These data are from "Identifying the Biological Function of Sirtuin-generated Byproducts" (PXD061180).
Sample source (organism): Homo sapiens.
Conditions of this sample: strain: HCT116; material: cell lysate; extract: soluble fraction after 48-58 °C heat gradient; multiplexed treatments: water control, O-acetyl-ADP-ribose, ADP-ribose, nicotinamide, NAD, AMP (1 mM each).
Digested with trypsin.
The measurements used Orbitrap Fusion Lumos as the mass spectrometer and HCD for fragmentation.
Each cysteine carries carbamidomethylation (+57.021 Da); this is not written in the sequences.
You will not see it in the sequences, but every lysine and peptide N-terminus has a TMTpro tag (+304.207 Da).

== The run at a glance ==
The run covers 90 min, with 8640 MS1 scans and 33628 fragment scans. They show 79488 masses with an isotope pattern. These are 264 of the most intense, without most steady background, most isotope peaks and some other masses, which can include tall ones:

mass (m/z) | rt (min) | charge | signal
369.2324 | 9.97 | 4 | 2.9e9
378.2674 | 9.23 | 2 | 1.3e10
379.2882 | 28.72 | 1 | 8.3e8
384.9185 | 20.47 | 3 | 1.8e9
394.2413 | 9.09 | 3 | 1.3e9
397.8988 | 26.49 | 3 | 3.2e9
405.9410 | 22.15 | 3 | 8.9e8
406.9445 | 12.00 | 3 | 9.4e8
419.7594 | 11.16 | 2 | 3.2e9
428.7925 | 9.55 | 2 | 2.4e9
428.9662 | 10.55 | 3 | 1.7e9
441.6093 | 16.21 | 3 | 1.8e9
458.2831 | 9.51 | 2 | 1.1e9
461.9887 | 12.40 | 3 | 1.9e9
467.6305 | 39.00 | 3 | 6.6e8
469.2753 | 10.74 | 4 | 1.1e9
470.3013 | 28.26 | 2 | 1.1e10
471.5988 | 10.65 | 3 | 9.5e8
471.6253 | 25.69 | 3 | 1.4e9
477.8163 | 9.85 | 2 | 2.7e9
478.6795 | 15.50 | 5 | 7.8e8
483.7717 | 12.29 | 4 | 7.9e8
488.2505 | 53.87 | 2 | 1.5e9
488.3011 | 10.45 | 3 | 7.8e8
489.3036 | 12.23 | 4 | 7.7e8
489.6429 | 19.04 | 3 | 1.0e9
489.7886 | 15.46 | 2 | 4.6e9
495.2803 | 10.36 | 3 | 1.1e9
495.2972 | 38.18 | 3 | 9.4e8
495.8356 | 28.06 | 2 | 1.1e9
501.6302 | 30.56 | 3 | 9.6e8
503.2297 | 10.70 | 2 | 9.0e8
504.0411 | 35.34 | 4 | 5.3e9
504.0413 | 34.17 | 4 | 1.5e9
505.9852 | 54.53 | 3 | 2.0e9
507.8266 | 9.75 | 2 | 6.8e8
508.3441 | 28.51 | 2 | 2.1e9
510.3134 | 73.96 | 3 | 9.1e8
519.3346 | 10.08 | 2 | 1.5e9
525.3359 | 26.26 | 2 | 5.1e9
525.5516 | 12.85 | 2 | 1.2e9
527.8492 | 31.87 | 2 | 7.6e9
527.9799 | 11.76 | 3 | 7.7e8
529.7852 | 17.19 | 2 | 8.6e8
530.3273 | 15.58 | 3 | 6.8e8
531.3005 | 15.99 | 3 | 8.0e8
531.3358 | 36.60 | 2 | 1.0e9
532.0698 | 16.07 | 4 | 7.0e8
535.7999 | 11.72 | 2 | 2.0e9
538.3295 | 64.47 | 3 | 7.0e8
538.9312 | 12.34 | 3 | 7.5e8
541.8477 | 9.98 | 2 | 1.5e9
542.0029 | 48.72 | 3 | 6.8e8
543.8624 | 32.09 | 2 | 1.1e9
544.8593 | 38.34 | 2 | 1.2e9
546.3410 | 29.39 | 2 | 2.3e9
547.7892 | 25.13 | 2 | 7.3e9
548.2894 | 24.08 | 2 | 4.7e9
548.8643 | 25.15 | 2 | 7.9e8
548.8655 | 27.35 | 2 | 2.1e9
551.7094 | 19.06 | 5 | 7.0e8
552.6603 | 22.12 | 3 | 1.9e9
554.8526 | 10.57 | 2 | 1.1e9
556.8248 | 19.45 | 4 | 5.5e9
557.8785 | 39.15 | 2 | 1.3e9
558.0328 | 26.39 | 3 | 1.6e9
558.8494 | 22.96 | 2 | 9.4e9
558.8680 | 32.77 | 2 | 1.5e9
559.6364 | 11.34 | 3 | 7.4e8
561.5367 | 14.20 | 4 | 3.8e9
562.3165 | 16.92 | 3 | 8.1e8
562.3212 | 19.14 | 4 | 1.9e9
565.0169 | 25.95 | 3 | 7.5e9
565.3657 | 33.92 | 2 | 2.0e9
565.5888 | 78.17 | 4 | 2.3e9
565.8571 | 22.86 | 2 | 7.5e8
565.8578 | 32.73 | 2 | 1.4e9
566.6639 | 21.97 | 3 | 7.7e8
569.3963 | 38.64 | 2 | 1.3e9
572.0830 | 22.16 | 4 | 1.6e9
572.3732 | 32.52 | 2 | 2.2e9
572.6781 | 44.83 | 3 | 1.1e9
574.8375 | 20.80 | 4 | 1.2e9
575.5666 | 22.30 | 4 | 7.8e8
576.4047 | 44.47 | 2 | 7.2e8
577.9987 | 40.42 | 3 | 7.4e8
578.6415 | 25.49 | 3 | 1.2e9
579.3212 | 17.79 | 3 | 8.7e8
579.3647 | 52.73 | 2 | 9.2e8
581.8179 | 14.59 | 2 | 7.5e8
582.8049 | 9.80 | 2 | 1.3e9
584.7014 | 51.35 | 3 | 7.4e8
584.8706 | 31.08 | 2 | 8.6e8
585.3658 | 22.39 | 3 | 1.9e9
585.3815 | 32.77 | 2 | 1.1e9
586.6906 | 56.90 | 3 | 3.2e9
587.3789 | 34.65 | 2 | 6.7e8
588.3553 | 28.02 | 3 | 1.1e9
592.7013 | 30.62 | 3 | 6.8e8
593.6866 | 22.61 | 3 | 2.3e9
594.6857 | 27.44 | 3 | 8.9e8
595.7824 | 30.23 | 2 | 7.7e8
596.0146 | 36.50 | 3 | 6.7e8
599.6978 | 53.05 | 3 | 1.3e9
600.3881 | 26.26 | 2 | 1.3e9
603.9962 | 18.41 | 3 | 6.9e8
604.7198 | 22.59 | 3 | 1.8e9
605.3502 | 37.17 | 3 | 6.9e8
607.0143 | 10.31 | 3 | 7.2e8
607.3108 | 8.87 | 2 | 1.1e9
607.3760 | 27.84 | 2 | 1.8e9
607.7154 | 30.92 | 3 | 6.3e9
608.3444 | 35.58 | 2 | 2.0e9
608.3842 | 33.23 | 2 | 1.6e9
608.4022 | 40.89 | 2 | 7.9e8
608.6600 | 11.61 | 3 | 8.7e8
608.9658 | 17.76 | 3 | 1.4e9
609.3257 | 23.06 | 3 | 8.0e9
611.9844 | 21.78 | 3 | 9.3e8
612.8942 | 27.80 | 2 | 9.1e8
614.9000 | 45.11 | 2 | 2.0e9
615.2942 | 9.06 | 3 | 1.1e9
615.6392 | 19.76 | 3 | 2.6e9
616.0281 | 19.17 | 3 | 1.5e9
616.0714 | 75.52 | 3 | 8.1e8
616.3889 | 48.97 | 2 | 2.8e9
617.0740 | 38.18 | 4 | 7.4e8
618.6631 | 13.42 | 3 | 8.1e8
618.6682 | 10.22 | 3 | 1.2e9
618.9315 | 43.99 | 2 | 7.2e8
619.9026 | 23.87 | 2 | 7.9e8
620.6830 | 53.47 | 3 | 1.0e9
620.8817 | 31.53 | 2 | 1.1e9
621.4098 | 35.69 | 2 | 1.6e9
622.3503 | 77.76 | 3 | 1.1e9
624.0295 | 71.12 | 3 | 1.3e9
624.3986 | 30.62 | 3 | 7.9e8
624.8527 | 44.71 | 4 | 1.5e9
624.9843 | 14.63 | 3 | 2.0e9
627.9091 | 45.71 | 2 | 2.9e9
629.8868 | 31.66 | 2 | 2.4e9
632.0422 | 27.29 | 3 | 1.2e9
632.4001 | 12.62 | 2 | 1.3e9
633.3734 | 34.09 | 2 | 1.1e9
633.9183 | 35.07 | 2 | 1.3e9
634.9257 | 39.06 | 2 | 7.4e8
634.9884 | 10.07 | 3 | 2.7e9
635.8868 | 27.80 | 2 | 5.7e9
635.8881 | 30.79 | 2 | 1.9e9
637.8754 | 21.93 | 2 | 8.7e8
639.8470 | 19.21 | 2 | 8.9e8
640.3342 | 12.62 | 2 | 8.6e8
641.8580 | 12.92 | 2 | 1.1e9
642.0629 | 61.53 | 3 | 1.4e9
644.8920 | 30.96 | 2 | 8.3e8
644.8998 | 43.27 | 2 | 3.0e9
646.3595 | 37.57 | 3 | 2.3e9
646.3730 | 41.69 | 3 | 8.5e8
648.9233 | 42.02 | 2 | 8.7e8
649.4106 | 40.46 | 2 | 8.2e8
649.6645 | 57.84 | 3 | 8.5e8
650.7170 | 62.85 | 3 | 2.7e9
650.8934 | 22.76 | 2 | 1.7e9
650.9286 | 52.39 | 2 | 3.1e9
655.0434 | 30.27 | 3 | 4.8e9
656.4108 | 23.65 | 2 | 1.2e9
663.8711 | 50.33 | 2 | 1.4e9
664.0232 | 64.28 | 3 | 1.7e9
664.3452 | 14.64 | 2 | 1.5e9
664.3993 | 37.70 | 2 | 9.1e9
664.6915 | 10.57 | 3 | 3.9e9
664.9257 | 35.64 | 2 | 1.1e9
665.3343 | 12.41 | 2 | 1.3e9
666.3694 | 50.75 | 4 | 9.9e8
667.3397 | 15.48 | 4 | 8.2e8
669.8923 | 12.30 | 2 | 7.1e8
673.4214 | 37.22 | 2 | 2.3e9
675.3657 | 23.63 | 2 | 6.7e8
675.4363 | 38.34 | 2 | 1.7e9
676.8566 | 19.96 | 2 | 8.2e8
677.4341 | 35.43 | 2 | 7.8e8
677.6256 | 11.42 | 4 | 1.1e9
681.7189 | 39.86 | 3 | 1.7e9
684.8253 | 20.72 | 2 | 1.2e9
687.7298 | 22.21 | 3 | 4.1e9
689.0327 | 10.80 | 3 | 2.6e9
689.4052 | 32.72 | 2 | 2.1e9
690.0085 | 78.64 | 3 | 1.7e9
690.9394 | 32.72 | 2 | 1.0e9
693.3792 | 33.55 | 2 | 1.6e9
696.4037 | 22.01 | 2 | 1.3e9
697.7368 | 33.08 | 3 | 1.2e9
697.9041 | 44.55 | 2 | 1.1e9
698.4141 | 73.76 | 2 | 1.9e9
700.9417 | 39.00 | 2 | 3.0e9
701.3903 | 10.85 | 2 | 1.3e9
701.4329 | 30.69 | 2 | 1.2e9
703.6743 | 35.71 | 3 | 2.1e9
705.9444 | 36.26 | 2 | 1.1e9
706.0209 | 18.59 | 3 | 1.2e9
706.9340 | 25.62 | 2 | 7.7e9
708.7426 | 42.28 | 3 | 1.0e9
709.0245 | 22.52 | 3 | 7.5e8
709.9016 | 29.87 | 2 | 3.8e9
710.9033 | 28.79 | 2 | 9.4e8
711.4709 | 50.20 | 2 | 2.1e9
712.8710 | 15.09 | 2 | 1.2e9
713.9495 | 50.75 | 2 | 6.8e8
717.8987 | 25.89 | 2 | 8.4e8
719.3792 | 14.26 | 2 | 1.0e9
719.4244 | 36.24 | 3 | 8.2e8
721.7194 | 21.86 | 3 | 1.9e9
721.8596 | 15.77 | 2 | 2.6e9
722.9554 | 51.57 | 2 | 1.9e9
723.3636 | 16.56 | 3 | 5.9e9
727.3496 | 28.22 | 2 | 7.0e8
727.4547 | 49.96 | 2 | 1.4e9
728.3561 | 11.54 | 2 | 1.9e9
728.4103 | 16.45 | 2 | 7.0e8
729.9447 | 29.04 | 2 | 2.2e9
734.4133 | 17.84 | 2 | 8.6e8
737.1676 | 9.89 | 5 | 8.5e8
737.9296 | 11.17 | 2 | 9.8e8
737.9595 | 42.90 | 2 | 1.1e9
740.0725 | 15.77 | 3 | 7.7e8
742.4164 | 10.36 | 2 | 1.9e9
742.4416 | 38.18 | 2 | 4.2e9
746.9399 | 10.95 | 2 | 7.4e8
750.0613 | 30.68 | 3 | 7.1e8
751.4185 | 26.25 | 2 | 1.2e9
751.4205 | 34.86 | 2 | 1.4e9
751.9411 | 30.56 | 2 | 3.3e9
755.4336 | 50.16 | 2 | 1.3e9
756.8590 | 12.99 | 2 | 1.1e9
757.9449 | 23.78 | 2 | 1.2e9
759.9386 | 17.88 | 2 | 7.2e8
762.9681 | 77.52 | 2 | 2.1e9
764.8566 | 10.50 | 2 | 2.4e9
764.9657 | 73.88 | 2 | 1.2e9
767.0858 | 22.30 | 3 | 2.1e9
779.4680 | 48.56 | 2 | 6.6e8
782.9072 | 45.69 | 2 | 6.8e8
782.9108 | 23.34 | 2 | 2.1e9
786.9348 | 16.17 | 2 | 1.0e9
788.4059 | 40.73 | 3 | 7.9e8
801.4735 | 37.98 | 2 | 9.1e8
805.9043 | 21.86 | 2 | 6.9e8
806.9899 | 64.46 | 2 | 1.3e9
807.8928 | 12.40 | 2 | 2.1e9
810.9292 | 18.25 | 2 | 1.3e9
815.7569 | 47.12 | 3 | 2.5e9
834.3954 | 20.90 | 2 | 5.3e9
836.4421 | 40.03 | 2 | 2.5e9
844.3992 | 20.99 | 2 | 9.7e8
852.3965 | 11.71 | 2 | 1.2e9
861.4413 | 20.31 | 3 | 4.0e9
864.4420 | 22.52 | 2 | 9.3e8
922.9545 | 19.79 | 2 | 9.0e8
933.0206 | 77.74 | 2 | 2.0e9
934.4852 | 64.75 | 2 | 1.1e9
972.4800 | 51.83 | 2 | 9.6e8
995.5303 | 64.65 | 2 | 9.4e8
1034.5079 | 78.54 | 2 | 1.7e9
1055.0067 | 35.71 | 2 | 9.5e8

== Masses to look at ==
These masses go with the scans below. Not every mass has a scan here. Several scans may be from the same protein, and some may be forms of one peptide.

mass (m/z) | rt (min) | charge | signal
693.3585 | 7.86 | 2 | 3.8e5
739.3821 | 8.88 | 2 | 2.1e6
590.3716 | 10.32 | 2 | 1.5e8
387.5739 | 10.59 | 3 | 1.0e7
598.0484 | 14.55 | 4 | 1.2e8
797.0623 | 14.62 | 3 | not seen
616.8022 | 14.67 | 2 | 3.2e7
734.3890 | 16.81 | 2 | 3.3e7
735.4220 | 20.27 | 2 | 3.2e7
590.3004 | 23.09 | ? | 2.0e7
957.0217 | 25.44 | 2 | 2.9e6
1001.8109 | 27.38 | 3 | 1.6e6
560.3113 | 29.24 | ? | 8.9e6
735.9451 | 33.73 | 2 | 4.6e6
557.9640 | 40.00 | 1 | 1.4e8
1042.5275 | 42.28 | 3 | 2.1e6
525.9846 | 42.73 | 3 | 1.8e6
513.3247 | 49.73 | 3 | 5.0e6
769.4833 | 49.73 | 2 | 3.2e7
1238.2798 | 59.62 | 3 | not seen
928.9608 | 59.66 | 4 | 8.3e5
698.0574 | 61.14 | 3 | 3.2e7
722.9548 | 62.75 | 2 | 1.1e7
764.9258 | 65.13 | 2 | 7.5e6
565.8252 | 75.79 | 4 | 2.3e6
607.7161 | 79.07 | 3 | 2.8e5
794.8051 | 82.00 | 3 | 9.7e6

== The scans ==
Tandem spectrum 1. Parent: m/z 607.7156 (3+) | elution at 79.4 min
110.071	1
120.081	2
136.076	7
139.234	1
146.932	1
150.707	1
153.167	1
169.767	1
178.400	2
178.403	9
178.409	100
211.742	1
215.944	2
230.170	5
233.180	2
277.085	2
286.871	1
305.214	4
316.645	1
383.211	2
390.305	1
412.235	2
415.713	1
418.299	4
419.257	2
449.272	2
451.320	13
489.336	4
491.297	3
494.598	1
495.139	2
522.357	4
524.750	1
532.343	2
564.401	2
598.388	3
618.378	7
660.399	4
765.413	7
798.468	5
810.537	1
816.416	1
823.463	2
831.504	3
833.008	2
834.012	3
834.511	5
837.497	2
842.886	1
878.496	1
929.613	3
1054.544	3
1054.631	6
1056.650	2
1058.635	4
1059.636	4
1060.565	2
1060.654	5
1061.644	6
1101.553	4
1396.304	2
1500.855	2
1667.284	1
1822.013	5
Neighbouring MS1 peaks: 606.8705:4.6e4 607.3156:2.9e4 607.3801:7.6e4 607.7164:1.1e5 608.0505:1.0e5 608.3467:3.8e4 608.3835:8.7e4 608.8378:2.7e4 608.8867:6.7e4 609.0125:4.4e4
Fragment ions: none made
Top hit: unassigned

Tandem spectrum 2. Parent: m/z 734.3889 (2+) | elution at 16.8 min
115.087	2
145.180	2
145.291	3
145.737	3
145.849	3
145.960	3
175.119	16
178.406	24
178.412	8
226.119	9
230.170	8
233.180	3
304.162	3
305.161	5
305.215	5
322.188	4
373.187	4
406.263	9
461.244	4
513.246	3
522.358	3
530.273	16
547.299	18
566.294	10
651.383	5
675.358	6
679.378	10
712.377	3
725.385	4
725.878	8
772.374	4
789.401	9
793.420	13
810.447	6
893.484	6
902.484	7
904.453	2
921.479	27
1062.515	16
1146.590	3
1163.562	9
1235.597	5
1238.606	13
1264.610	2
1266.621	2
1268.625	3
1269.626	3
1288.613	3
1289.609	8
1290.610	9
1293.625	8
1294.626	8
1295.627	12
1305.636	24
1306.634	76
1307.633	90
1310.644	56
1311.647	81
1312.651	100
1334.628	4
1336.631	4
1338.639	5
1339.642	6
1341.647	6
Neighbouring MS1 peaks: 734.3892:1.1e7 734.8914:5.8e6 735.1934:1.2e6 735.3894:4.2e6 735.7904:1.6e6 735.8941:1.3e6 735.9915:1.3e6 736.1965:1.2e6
Fragment ions:
mz,ion
175.119,y1
322.188,y2
547.299,y4
675.358,y5
789.401,y6
902.484,y7
1062.515,y8
406.263,b1
566.294,b2
679.378,b3
793.420,b4
921.479,b5
1146.590,b7
305.161,y2-NH3
530.273,y4-NH3
772.374,y6-NH3
904.453,b5-NH3
651.383,a3
893.484,a5
725.385,p-H2O 2+
725.878,p-NH3 2+
373.187,int PQF
305.215,intact tag
Top hit: TCINQPQFR, probability 0.99

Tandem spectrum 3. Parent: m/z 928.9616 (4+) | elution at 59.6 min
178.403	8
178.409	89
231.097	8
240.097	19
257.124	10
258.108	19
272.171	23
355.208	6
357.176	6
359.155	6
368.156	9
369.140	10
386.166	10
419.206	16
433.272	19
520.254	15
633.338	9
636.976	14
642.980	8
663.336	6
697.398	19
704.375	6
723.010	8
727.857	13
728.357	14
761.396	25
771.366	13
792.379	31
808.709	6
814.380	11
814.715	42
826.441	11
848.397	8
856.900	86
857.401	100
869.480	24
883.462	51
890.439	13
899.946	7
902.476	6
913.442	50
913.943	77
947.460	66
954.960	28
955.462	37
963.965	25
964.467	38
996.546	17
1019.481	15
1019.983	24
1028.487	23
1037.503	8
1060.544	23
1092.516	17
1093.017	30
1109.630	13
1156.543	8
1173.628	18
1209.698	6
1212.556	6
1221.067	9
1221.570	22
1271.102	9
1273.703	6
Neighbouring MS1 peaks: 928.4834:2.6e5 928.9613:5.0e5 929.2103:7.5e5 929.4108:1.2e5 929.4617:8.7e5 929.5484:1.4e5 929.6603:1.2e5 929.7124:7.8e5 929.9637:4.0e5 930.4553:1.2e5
Fragment ions:
mz,ion
272.171,y2
419.206,y3
520.254,y4
633.338,y5
704.375,y6
761.396,y7
890.439,y8
947.460,y9
1060.544,y10
1173.628,y11
771.366,y27 4+
433.272,b1
869.480,b5
663.336,b9 2+
727.857,b10 2+
792.379,b11 2+
856.900,b12 2+
913.442,b13 2+
963.965,b14 2+
1028.487,b15 2+
1092.516,b16 2+
1156.543,b17 2+
1221.067,b18 2+
355.208,y3-CH4SO
697.398,y7-CH4SO
826.441,y8-CH4SO
883.462,y9-CH4SO
996.546,y10-CH4SO
1109.630,y11-CH4SO
954.960,b14-H2O 2+
1019.481,b15-H2O 2+
1019.983,b15-NH3 2+
1212.556,b18-NH3 2+
231.097,int ET
240.097,int EQ-H2O
257.124,int QQ
258.108,int EQ
357.176,int QEV
359.155,int TEQ
368.156,int EQQ-H2O
386.166,int EQQ
728.357,b10 2+ 13C
857.401,b12 2+ 13C
913.943,b13 2+ 13C
955.462,b14-H2O 2+ 13C
964.467,b14 2+ 13C
1093.017,b16 2+ 13C
1221.570,b18 2+ 13C
Top hit: QPTTHPEETEEELTEQQEVLLGEGALTM(ox)PR, probability 0.99

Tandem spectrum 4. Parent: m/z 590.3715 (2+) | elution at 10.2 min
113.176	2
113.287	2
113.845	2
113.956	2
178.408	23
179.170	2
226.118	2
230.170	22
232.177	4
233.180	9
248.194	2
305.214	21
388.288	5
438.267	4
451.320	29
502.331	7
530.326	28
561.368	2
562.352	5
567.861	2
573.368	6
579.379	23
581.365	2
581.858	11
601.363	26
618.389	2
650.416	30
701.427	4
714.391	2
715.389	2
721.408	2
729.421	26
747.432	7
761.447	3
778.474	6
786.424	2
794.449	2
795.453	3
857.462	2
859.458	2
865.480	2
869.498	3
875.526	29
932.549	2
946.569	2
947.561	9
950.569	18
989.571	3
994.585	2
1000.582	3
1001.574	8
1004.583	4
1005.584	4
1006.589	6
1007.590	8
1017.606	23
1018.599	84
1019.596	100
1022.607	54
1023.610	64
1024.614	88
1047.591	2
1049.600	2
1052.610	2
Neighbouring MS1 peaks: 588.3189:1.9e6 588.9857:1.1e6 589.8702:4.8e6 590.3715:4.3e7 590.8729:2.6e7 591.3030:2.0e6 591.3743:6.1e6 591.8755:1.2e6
Fragment ions:
mz,ion
451.320,y1
579.379,y3
650.416,y4
530.326,b3
601.363,b4
729.421,b6
561.368,y3-H2O
562.352,y3-NH3
502.331,a3
573.368,a4
701.427,a6
581.365,p-H2O 2+
581.858,p-NH3 2+
226.118,int PGA
305.214,intact tag
Top hit: APGAGAK, probability 0.55; PAGAGAK, probability 0.20; none of these, probability 0.25

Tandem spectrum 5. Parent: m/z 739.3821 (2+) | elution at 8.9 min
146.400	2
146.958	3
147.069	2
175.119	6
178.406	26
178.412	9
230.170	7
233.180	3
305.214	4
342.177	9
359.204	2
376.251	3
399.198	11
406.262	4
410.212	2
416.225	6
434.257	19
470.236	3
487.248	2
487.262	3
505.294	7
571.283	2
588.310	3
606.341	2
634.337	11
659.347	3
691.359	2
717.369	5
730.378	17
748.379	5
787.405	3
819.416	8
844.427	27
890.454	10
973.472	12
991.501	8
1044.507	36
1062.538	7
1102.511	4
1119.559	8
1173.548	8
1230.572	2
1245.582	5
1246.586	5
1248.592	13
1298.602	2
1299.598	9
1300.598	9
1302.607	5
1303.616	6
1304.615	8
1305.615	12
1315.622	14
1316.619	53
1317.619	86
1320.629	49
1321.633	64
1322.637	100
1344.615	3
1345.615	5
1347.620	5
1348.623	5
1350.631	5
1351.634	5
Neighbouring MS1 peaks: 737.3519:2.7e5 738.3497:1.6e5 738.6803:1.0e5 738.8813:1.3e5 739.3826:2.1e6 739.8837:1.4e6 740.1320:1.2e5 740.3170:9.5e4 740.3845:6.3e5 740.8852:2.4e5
Fragment ions:
mz,ion
175.119,y1
359.204,y3
416.225,y4
487.262,y5
588.310,y6
659.347,y7
730.378,y8
787.405,y9
844.427,y10
973.472,y11
1044.507,y12
434.257,b1
505.294,b2
634.337,b3
691.359,b4
748.379,b5
819.416,b6
890.454,b7
991.501,b8
1062.538,b9
1119.559,b10
342.177,y3-NH3
399.198,y4-NH3
470.236,y5-NH3
571.283,y6-NH3
406.262,a1
606.341,a3
305.214,intact tag
Top hit: EAEGGAATAGPSR, probability 0.99

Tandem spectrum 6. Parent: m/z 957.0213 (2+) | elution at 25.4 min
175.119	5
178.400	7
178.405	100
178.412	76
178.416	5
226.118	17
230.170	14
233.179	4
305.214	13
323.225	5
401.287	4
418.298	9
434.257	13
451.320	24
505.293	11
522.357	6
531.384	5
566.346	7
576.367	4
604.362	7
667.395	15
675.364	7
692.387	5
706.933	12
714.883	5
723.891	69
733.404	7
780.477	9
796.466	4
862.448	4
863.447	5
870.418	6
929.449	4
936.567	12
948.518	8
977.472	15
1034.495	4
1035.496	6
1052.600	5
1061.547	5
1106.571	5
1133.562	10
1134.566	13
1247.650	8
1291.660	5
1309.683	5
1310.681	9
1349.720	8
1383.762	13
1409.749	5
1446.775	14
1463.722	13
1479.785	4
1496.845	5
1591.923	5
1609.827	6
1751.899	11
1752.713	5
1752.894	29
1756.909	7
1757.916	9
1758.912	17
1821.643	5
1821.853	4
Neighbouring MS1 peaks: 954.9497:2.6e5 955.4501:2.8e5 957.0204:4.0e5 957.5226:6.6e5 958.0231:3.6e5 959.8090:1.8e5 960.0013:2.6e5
Fragment ions:
mz,ion
451.320,y1
566.346,y2
667.395,y3
780.477,y4
936.567,y6
1309.683,y9
1479.785,y11
434.257,b1
505.293,b2
604.362,b3
733.404,b4
862.448,b5
977.472,b6
1034.495,b7
1133.562,b8
1291.660,y9-H2O
576.367,a3
305.214,intact tag
1134.566,b8 13C
Top hit: EAVEEN(deam)GVITDK, probability 0.99

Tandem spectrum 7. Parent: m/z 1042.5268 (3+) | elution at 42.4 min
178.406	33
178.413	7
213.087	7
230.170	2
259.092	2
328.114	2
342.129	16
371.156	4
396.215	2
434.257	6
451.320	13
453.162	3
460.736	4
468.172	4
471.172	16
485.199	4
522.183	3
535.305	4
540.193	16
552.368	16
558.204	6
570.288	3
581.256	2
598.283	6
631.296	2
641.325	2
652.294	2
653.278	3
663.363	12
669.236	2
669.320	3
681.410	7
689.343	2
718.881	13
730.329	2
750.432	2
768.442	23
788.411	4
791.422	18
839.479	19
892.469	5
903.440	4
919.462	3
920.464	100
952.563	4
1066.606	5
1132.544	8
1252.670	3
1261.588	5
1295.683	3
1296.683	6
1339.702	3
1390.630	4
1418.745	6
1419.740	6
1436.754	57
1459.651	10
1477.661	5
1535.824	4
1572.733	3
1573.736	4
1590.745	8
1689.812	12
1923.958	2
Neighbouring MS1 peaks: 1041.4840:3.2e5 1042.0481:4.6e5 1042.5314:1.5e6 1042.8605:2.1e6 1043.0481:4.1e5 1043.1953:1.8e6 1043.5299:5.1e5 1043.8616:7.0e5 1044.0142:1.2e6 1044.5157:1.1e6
Fragment ions:
mz,ion
451.320,y1
552.368,y2
681.410,y3
768.442,y4
839.479,y5
952.563,y6
1066.606,y7
1252.670,y9
1339.702,y10
1436.754,y11
718.881,y11 2+
1535.824,y12
434.257,b1
535.305,b2
663.363,b3
791.422,b4
920.464,b5
1132.544,b7
1261.588,b8
1390.630,b9
1477.661,b10
1590.745,b11
1689.812,b12
750.432,y4-H2O
1418.745,y11-H2O
1419.740,y11-NH3
903.440,b5-NH3
1459.651,b10-H2O
1572.733,b11-H2O
892.469,a5
213.087,int PD
259.092,int EE
342.129,int EPD
371.156,int PSGE
471.172,int EPDE
485.199,int PSGEN
558.204,int PDEES
598.283,int PSGENL
1573.736,b11-H2O 13C
Top hit: ETQQEPDEESLVPSGENLASETK, probability 0.99

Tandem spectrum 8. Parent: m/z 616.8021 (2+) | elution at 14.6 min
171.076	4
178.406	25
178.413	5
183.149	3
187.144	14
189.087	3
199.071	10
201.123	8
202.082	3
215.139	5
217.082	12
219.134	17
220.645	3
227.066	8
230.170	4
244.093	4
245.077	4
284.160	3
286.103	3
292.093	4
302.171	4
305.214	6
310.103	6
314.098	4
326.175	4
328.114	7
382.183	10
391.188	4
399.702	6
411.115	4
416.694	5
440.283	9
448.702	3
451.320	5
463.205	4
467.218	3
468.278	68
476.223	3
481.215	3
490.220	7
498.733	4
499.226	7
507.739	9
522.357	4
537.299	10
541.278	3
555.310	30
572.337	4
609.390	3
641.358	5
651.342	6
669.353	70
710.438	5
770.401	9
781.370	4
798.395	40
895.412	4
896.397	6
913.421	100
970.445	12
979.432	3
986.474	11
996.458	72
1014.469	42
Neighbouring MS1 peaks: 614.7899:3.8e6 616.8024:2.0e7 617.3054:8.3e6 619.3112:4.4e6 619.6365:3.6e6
Fragment ions:
mz,ion
219.134,y2
468.278,b1
555.310,b2
669.353,b3
798.395,b4
913.421,b5
1014.469,b6
201.123,y2-H2O
302.171,y3-H2O
537.299,b2-H2O
651.342,b3-H2O
781.370,b4-NH3
895.412,b5-H2O
896.397,b5-NH3
996.458,b6-H2O
440.283,a1
641.358,a3
770.401,a4
986.474,a6
187.144,int TL-CO
189.087,int DT-CO
199.071,int DT-H2O
202.082,int SN
215.139,int TL
217.082,int DT
227.066,int ED-H2O
244.093,int NE
245.077,int ED
305.214,intact tag
Top hit: YSNEDTLS, probability 0.99

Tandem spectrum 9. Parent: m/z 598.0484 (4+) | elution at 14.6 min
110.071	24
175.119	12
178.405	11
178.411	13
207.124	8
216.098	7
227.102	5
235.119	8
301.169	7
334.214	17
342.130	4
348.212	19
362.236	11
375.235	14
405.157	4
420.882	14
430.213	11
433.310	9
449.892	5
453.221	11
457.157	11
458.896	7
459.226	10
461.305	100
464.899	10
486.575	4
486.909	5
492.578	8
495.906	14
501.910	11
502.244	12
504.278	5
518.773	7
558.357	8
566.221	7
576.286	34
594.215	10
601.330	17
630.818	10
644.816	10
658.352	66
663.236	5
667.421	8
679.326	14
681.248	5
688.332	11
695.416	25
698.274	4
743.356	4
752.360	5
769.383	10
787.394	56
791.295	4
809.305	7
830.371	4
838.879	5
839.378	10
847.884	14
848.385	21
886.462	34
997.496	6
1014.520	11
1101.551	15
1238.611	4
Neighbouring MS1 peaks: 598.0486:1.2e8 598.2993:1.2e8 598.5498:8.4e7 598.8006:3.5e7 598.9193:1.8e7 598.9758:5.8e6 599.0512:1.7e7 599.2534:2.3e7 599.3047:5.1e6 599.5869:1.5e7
Fragment ions:
mz,ion
175.119,y1
375.235,y3
504.278,y4
601.330,y5
301.169,y5 2+
658.352,y6
787.394,y7
886.462,y8
1014.520,y9
1101.551,y10
1238.611,y11
847.884,y15 2+
362.236,b1
461.305,b2
558.357,b3
695.416,b4
348.212,b4 2+
518.773,b7 2+
576.286,b8 2+
644.816,b9 2+
430.213,b9 3+
688.332,b10 2+
459.226,b10 3+
752.360,b11 2+
501.910,b11 3+
769.383,y7-H2O
997.496,y9-NH3
838.879,y15-H2O 2+
839.378,y15-NH3 2+
679.326,b10-H2O 2+
743.356,b11-H2O 2+
433.310,a2
667.421,a4
207.124,int PH-CO
216.098,int SQ
227.102,int PE
235.119,int PH
342.130,int PED
457.157,int PEDD
594.215,int PEDDH
681.248,int PEDDHS
110.071,H immonium
502.244,b11 3+ 13C
848.385,y15 2+ 13C
Top hit: GVPHPEDDHSQVEGPESLR, probability 0.99

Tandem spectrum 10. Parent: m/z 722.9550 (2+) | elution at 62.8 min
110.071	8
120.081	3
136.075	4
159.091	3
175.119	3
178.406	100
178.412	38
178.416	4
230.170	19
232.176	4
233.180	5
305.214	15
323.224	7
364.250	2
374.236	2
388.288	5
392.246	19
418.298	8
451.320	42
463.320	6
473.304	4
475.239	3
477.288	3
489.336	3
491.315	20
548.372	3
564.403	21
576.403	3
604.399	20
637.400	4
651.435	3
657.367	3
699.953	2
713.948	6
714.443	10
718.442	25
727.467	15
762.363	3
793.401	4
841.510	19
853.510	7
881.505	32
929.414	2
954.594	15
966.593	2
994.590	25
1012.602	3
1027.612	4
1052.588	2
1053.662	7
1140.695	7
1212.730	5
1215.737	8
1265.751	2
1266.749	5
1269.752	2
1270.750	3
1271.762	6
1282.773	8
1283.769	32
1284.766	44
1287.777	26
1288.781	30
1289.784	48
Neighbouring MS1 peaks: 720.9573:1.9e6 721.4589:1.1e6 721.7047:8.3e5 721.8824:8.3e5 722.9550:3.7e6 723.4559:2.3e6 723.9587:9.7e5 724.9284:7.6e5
Fragment ions:
mz,ion
451.320,y1
564.403,y2
727.467,y3
841.510,y4
954.594,y5
1053.662,y6
392.246,b1
491.315,b2
604.399,b3
718.442,b4
881.505,b5
994.590,b6
473.304,b2-H2O
364.250,a1
463.320,a2
576.403,a3
853.510,a5
966.593,a6
713.948,p-H2O 2+
714.443,p-NH3 2+
136.075,Y immonium
305.214,intact tag
Top hit: SVLNYLK, probability 0.99

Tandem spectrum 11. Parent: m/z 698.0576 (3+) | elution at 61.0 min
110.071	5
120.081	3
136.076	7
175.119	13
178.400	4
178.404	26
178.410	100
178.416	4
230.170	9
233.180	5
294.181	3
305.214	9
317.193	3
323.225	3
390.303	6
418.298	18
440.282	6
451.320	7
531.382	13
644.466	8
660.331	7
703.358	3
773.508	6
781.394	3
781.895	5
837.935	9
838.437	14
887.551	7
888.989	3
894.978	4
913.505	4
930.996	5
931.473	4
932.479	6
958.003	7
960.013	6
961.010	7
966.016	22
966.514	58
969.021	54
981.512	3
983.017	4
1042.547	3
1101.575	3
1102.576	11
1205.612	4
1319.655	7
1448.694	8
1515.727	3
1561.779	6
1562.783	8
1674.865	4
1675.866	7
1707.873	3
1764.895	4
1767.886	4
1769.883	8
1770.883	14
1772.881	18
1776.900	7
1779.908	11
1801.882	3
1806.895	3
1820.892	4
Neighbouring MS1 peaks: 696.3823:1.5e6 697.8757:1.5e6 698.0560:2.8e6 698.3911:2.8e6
Fragment ions: none made
Top hit: unassigned

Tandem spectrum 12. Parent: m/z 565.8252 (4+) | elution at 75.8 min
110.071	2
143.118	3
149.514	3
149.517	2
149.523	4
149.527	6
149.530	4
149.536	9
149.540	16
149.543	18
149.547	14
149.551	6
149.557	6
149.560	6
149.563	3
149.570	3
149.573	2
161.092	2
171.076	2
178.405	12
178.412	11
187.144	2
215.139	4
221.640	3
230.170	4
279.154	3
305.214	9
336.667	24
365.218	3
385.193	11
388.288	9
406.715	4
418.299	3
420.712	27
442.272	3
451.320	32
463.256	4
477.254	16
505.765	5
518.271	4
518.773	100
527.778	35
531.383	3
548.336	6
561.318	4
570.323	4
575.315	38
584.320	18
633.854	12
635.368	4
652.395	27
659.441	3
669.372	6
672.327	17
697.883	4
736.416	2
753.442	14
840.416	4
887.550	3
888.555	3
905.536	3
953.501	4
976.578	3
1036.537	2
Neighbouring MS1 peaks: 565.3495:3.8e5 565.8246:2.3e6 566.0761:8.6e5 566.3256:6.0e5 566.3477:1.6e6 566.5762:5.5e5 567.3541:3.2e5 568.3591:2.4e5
Fragment ions:
mz,ion
451.320,y1
652.395,y3
753.442,y4
442.272,b1
221.640,b1 2+
279.154,b2 2+
672.327,b3
336.667,b3 2+
385.193,b4 2+
840.416,b5
420.712,b5 2+
953.501,b6
477.254,b6 2+
527.778,b7 2+
584.320,b8 2+
633.854,b9 2+
669.372,b10 2+
697.883,b11 2+
548.336,y2-NH3
635.368,y3-NH3
736.416,y4-NH3
905.536,y6-H2O
976.578,y7-H2O
1036.537,b7-H2O
518.773,b7-H2O 2+
575.315,b8-H2O 2+
561.318,p-H2O 4+
187.144,int LT-CO
215.139,int LT
110.071,H immonium
305.214,intact tag
Top hit: HDDPALTLVAGLTSNK, probability 0.99

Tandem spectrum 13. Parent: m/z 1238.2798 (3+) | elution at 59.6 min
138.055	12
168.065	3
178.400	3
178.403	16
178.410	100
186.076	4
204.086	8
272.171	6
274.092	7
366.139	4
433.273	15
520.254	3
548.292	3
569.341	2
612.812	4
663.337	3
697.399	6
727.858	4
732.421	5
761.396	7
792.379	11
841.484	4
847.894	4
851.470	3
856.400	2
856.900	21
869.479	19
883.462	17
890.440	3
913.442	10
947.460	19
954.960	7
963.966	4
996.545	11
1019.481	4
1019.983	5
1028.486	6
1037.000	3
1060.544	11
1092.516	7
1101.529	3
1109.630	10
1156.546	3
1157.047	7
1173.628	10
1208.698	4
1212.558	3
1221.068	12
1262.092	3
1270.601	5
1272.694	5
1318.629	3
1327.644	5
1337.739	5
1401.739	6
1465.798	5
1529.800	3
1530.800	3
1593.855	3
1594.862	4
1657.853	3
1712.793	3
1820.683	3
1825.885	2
Same neutral mass as scan 3, in a different charge state and at about the same time. The peaks in common include scan 3's b18 2+, y2, y4, y7, y8, y9, y10 and y11.
Fragment ions:
mz,ion
272.171,y2
520.254,y4
761.396,y7
890.440,y8
947.460,y9
1060.544,y10
1173.628,y11
1272.694,y12
1401.739,y13
1529.800,y14
1657.853,y15
433.273,b1
732.421,b4
869.479,b5
548.292,b7 2+
612.812,b8 2+
663.337,b9 2+
727.858,b10 2+
792.379,b11 2+
1712.793,b12
856.900,b12 2+
1825.885,b13
913.442,b13 2+
963.966,b14 2+
1028.486,b15 2+
1092.516,b16 2+
1156.546,b17 2+
1221.068,b18 2+
1270.601,b19 2+
569.341,y5-CH4SO
697.399,y7-CH4SO
883.462,y9-CH4SO
996.545,y10-CH4SO
1109.630,y11-CH4SO
1208.698,y12-CH4SO
1337.739,y13-CH4SO
1465.798,y14-CH4SO
1593.855,y15-CH4SO
851.470,b5-H2O
847.894,b12-H2O 2+
954.960,b14-H2O 2+
1019.481,b15-H2O 2+
1019.983,b15-NH3 2+
1212.558,b18-NH3 2+
1262.092,b19-NH3 2+
1318.629,b20-NH3 2+
841.484,a5
1157.047,b17 2+ 13C
1530.800,y14 13C
1594.862,y15-CH4SO 13C
Top hit: QPTTHPEETEEELTEQQEVLLGEGALTM(ox)PR, probability 0.99

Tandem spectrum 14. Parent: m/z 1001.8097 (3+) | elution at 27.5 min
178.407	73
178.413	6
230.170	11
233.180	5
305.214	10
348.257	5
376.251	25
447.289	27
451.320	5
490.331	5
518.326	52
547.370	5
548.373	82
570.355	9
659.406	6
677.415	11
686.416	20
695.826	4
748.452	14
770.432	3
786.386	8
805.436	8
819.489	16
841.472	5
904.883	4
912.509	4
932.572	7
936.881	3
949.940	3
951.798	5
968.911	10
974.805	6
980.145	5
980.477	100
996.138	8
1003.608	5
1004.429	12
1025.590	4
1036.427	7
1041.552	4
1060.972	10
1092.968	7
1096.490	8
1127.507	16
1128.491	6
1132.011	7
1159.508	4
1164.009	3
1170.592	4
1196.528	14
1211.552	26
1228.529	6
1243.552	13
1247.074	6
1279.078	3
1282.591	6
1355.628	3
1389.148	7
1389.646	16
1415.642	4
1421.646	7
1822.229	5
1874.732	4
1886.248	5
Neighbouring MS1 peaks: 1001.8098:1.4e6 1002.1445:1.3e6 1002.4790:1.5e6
Fragment ions:
mz,ion
451.320,y1
548.373,y2
677.415,y3
748.452,y4
819.489,y5
932.572,y6
1003.608,y7
786.386,y11 2+
1159.508,y17 2+
1243.552,y19 2+
1279.078,y20 2+
376.251,b1
447.289,b2
518.326,b3
686.416,b5
912.509,b7
1041.552,b8
1170.592,b9
659.406,y3-H2O
1127.507,y17-CH4SO 2+
1211.552,y19-CH4SO 2+
1247.074,y20-CH4SO 2+
348.257,a1
490.331,a3
980.477,p-CH4SO 3+
996.138,p-NH3 3+
305.214,intact tag
Top hit: AAAPAPEEEM(ox)DECEQALAAEPK with a sodium ion in place of a proton (+21.982 Da); the site is not settled, probability 0.90

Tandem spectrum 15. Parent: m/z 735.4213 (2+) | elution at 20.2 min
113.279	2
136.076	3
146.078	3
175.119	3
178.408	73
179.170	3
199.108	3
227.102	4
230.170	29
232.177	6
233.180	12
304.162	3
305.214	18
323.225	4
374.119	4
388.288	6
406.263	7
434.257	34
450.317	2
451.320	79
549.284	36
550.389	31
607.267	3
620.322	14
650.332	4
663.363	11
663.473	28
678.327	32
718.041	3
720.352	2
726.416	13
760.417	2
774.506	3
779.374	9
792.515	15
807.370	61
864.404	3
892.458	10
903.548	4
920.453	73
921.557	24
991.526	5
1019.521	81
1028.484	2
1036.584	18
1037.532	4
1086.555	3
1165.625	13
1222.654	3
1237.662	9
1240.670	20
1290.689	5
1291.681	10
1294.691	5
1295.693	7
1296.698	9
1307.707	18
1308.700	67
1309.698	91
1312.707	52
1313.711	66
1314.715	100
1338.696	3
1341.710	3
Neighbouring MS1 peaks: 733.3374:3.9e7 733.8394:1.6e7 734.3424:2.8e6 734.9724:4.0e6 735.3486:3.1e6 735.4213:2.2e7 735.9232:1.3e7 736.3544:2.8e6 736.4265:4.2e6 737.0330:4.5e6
Fragment ions:
mz,ion
451.320,y1
550.389,y2
663.473,y3
792.515,y4
921.557,y5
1036.584,y6
434.257,b1
549.284,b2
678.327,b3
807.370,b4
920.453,b5
1019.521,b6
774.506,y4-H2O
903.548,y5-H2O
406.263,a1
650.332,a3
779.374,a4
892.458,a5
991.526,a6
726.416,p-H2O 2+
374.119,int DEE
305.214,intact tag
Top hit: EDEELVK, probability 0.99

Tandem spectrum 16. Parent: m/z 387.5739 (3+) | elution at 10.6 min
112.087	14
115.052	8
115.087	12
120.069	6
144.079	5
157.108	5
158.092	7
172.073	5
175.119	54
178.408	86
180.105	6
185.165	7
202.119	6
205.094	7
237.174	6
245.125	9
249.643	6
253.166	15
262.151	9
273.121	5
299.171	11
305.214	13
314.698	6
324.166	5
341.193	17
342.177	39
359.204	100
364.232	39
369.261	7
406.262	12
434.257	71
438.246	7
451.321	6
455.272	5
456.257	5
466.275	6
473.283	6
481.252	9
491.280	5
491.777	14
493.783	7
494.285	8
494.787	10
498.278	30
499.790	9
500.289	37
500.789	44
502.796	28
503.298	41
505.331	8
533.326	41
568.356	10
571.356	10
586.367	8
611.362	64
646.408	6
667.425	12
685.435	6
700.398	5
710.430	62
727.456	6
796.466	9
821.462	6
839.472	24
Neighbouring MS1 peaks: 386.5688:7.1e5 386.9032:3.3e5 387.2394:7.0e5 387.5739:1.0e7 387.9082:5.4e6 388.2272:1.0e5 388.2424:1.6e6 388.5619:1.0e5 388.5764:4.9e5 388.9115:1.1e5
Fragment ions:
mz,ion
175.119,y1
262.151,y2
359.204,y3
180.105,y3 2+
314.698,y5 2+
727.456,y6
364.232,y6 2+
434.257,b1
533.326,b2
646.408,b3
157.108,y1-H2O
158.092,y1-NH3
245.125,y2-NH3
341.193,y3-H2O
342.177,y3-NH3
498.278,y4-NH3
249.643,y4-NH3 2+
611.362,y5-NH3
710.430,y6-NH3
406.262,a1
505.331,a2
369.261,int VLR
112.087,R-NH3 immonium
305.214,intact tag
Top hit: EVLRPSR, probability 0.99

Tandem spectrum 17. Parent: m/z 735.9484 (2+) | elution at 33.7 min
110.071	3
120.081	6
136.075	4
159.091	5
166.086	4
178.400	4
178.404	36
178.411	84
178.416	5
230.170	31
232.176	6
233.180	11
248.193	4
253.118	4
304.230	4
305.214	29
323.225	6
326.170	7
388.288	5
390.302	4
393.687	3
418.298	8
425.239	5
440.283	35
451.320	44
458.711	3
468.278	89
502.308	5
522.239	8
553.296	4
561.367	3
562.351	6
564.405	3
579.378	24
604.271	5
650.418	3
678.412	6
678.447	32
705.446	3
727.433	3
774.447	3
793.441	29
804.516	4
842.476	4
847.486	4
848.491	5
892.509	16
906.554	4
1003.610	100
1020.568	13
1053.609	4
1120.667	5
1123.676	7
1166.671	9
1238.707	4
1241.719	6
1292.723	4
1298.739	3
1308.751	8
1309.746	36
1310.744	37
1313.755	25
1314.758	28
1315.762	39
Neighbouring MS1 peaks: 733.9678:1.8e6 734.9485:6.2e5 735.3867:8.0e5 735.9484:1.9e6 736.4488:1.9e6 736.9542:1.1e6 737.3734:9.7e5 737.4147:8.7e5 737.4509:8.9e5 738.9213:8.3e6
Fragment ions:
mz,ion
451.320,y1
579.378,y2
678.447,y3
906.554,y5
1003.610,y6
502.308,y6 2+
468.278,b1
678.412,b3
793.441,b4
892.509,b5
1020.568,b6
561.367,y2-H2O
562.351,y2-NH3
440.283,a1
650.418,a3
727.433,p-NH3 2+
326.170,int PLD
425.239,int PLDV
553.296,int PLDVQ
136.075,Y immonium
305.214,intact tag
Top hit: YPLDVQK, probability 0.90

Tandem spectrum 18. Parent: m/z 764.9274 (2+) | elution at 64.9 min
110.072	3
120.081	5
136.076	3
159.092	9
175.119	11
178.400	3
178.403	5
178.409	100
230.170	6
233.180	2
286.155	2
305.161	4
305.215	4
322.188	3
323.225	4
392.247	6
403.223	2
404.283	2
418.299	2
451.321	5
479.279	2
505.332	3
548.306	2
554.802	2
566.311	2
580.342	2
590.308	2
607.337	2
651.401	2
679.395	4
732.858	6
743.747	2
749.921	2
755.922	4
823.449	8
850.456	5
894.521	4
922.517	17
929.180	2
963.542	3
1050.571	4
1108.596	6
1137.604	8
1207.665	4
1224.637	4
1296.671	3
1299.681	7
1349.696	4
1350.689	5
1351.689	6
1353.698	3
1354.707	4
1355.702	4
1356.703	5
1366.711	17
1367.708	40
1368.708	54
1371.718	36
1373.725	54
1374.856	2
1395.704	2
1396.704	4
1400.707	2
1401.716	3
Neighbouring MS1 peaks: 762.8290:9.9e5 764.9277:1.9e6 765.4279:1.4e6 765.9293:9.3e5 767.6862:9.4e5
Fragment ions:
mz,ion
175.119,y1
322.188,y2
607.337,y4
850.456,y7
963.542,y8
1050.571,y9
1137.604,y10
392.247,b1
479.279,b2
566.311,b3
679.395,b4
823.449,b6
922.517,b7
1108.596,b8
1207.665,b9
305.161,y2-NH3
590.308,y4-NH3
548.306,b3-H2O
651.401,a4
894.521,a7
755.922,p-H2O 2+
120.081,F immonium
159.092,W immonium
305.215,intact tag
Top hit: SSSISGVWVFR, probability 0.99

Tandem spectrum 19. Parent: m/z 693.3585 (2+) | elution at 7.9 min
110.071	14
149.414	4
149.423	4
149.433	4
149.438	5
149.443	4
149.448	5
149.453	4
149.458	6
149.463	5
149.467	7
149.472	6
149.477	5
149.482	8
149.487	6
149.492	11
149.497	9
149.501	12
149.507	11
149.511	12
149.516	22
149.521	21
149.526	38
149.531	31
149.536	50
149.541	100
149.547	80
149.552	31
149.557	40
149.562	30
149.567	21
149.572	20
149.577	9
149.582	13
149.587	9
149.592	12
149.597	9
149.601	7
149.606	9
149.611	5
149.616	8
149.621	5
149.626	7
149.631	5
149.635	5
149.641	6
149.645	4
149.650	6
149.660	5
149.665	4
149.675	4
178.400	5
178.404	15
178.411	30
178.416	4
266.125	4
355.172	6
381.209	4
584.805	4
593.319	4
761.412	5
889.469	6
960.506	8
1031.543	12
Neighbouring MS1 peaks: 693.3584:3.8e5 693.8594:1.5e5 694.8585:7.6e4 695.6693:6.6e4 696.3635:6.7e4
Fragment ions:
mz,ion
355.172,y3
761.412,b4
889.469,b5
960.506,b6
1031.543,b7
584.805,b8 2+
110.071,H immonium
Top hit: AQQEQAAHQA, probability 0.60; none of these, probability 0.40

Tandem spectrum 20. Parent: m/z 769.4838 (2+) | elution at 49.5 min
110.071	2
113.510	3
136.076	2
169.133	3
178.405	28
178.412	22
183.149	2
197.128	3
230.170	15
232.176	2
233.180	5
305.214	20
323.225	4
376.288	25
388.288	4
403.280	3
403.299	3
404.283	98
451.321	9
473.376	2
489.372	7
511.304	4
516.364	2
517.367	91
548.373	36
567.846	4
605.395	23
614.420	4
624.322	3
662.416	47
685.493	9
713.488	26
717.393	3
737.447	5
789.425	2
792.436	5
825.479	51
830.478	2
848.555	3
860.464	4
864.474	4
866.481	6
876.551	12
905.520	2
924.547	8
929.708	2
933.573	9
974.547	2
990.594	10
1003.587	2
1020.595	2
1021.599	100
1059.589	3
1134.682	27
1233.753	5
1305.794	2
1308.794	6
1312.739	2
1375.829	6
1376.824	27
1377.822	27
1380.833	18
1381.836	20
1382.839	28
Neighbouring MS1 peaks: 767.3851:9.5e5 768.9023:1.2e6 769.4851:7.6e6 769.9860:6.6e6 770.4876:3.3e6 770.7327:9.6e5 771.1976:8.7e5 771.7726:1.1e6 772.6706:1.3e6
Fragment ions:
mz,ion
451.321,y1
548.373,y2
605.395,y3
662.416,y4
825.479,y5
924.547,y6
1021.599,y7
511.304,y7 2+
1134.682,y8
567.846,y8 2+
404.283,b1
517.367,b2
614.420,b3
713.488,b4
876.551,b5
933.573,b6
990.594,b7
376.288,a1
489.372,a2
685.493,a4
848.555,a5
169.133,int PV-CO
197.128,int PV
136.076,Y immonium
305.214,intact tag
Top hit: VLPVYGGPK, probability 0.99

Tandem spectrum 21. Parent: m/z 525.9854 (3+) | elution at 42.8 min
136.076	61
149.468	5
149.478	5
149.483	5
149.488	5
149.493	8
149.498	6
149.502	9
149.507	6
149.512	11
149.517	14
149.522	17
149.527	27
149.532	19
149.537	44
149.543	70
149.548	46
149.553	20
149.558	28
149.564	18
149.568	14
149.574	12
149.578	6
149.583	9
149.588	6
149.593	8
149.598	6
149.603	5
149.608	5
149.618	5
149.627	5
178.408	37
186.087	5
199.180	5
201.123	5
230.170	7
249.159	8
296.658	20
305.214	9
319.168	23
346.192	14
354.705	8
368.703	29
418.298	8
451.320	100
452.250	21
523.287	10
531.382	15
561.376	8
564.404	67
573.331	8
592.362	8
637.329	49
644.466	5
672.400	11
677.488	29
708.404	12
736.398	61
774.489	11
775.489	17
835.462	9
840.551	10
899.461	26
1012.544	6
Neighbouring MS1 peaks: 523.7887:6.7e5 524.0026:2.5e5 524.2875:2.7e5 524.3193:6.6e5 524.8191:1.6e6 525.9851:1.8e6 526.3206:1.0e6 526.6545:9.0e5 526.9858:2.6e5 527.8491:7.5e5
Fragment ions:
mz,ion
451.320,y1
564.404,y2
677.488,y3
840.551,y4
452.250,b1
523.287,b2
637.329,b3
736.398,b4
899.461,b5
1012.544,b6
573.331,b3-CH4SO
672.400,b4-CH4SO
835.462,b5-CH4SO
708.404,a4
136.076,Y immonium
305.214,intact tag
Top hit: M(ox)ANVYLIK, probability 0.99

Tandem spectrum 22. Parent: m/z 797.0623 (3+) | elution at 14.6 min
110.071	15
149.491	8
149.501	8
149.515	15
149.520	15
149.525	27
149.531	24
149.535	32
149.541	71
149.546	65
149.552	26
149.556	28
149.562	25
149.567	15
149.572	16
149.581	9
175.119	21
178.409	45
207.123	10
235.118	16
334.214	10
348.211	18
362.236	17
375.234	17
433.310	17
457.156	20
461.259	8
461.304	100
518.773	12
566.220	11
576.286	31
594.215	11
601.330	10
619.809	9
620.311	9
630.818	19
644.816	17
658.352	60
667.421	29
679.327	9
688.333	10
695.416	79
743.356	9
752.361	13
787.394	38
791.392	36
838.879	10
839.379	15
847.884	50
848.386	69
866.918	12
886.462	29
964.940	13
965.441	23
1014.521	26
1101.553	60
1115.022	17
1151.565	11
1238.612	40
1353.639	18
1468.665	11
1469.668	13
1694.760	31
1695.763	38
Same neutral mass as scan 9, at another charge and at about the same time. Recurring here: that scan's y5, y6, y7, y8, y9, y10, y11 and y15 2+.
Fragment ions:
mz,ion
175.119,y1
375.234,y3
601.330,y5
658.352,y6
787.394,y7
886.462,y8
1014.521,y9
1101.553,y10
1238.612,y11
619.809,y11 2+
1353.639,y12
1468.665,y13
1694.760,y15
847.884,y15 2+
964.940,y17 2+
362.236,b1
461.304,b2
695.416,b4
348.211,b4 2+
461.259,b6 2+
518.773,b7 2+
1151.565,b8
576.286,b8 2+
644.816,b9 2+
688.333,b10 2+
752.361,b11 2+
838.879,y15-H2O 2+
839.379,y15-NH3 2+
679.327,b10-H2O 2+
743.356,b11-H2O 2+
433.310,a2
667.421,a4
791.392,p-NH3 3+
207.123,int PH-CO
235.118,int PH
457.156,int PEDD
594.215,int PEDDH
110.071,H immonium
620.311,y11 2+ 13C
848.386,y15 2+ 13C
965.441,y17 2+ 13C
1469.668,y13 13C
1695.763,y15 13C
Top hit: GVPHPEDDHSQVEGPESLR, probability 0.99

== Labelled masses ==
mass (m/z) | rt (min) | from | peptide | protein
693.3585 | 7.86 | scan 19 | AQQEQAAHQA (uncertain) | TACC2, if the peptide is right
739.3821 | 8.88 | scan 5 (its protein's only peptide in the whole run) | EAEGGAATAGPSR | VPS18 (rests on one peptide)
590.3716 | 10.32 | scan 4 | APGAGAK (uncertain) | TACC2, if the peptide is right
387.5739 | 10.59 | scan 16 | EVLRPSR | SLC7A6OS
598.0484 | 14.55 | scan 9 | GVPHPEDDHSQVEGPESLR | PDXDC1
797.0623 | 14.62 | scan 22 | GVPHPEDDHSQVEGPESLR | PDXDC1
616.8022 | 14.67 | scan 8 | YSNEDTLS | EEF1G
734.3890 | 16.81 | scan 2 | TCINQPQFR | EEF1G
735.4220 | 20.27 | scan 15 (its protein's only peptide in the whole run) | EDEELVK | ABCC2 (rests on one peptide)
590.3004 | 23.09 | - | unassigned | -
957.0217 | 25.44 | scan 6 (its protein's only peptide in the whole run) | EAVEEN(deam)GVITDK | PBK (rests on one peptide)
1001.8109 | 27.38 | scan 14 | AAAPAPEEEM(ox)DECEQALAAEPK, carrying a sodium ion in place of a proton (+21.982 Da) at an undetermined site | EEF1G
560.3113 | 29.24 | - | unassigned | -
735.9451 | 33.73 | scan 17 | YPLDVQK | SLC7A6OS
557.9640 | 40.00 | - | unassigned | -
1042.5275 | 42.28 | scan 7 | ETQQEPDEESLVPSGENLASETK | TACC2
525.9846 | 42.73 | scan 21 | M(ox)ANVYLIK | PLOD2
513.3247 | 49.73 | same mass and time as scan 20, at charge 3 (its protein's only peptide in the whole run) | VLPVYGGPK | SCAF8 (rests on one peptide)
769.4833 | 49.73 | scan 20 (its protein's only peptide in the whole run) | VLPVYGGPK | SCAF8 (rests on one peptide)
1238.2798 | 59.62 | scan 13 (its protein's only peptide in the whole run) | QPTTHPEETEEELTEQQEVLLGEGALTM(ox)PR | HDAC5 (rests on one peptide)
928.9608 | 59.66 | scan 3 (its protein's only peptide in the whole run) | QPTTHPEETEEELTEQQEVLLGEGALTM(ox)PR | HDAC5 (rests on one peptide)
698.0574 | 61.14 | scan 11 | unassigned | -
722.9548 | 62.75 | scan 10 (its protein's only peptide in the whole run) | SVLNYLK | TEX30 (rests on one peptide)
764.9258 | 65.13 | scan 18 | SSSISGVWVFR | EEF1G
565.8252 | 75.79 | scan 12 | HDDPALTLVAGLTSNK | PDXDC1
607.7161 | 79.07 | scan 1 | unassigned | -
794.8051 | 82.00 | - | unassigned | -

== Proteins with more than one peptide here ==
- Scans 2, 8, 14 and 18: 4 peptides of Elongation factor 1-gamma (EEF1G, P26641). These scans cover residues 193-201, 254-275, 297-304 and 368-378 of its 437 residues.
- Scans 9, 12 and 22: 2 peptides of Pyridoxal-dependent decarboxylase domain-containing protein 1 (PDXDC1, Q6P996). These scans cover residues 316-331 and 770-788 of its 788 residues.
- Scans 16 and 17: 2 peptides of Probable RNA polymerase II nuclear localization protein SLC7A6OS (SLC7A6OS, Q96CW6). These scans cover residues 74-80 and 290-296 of its 309 residues.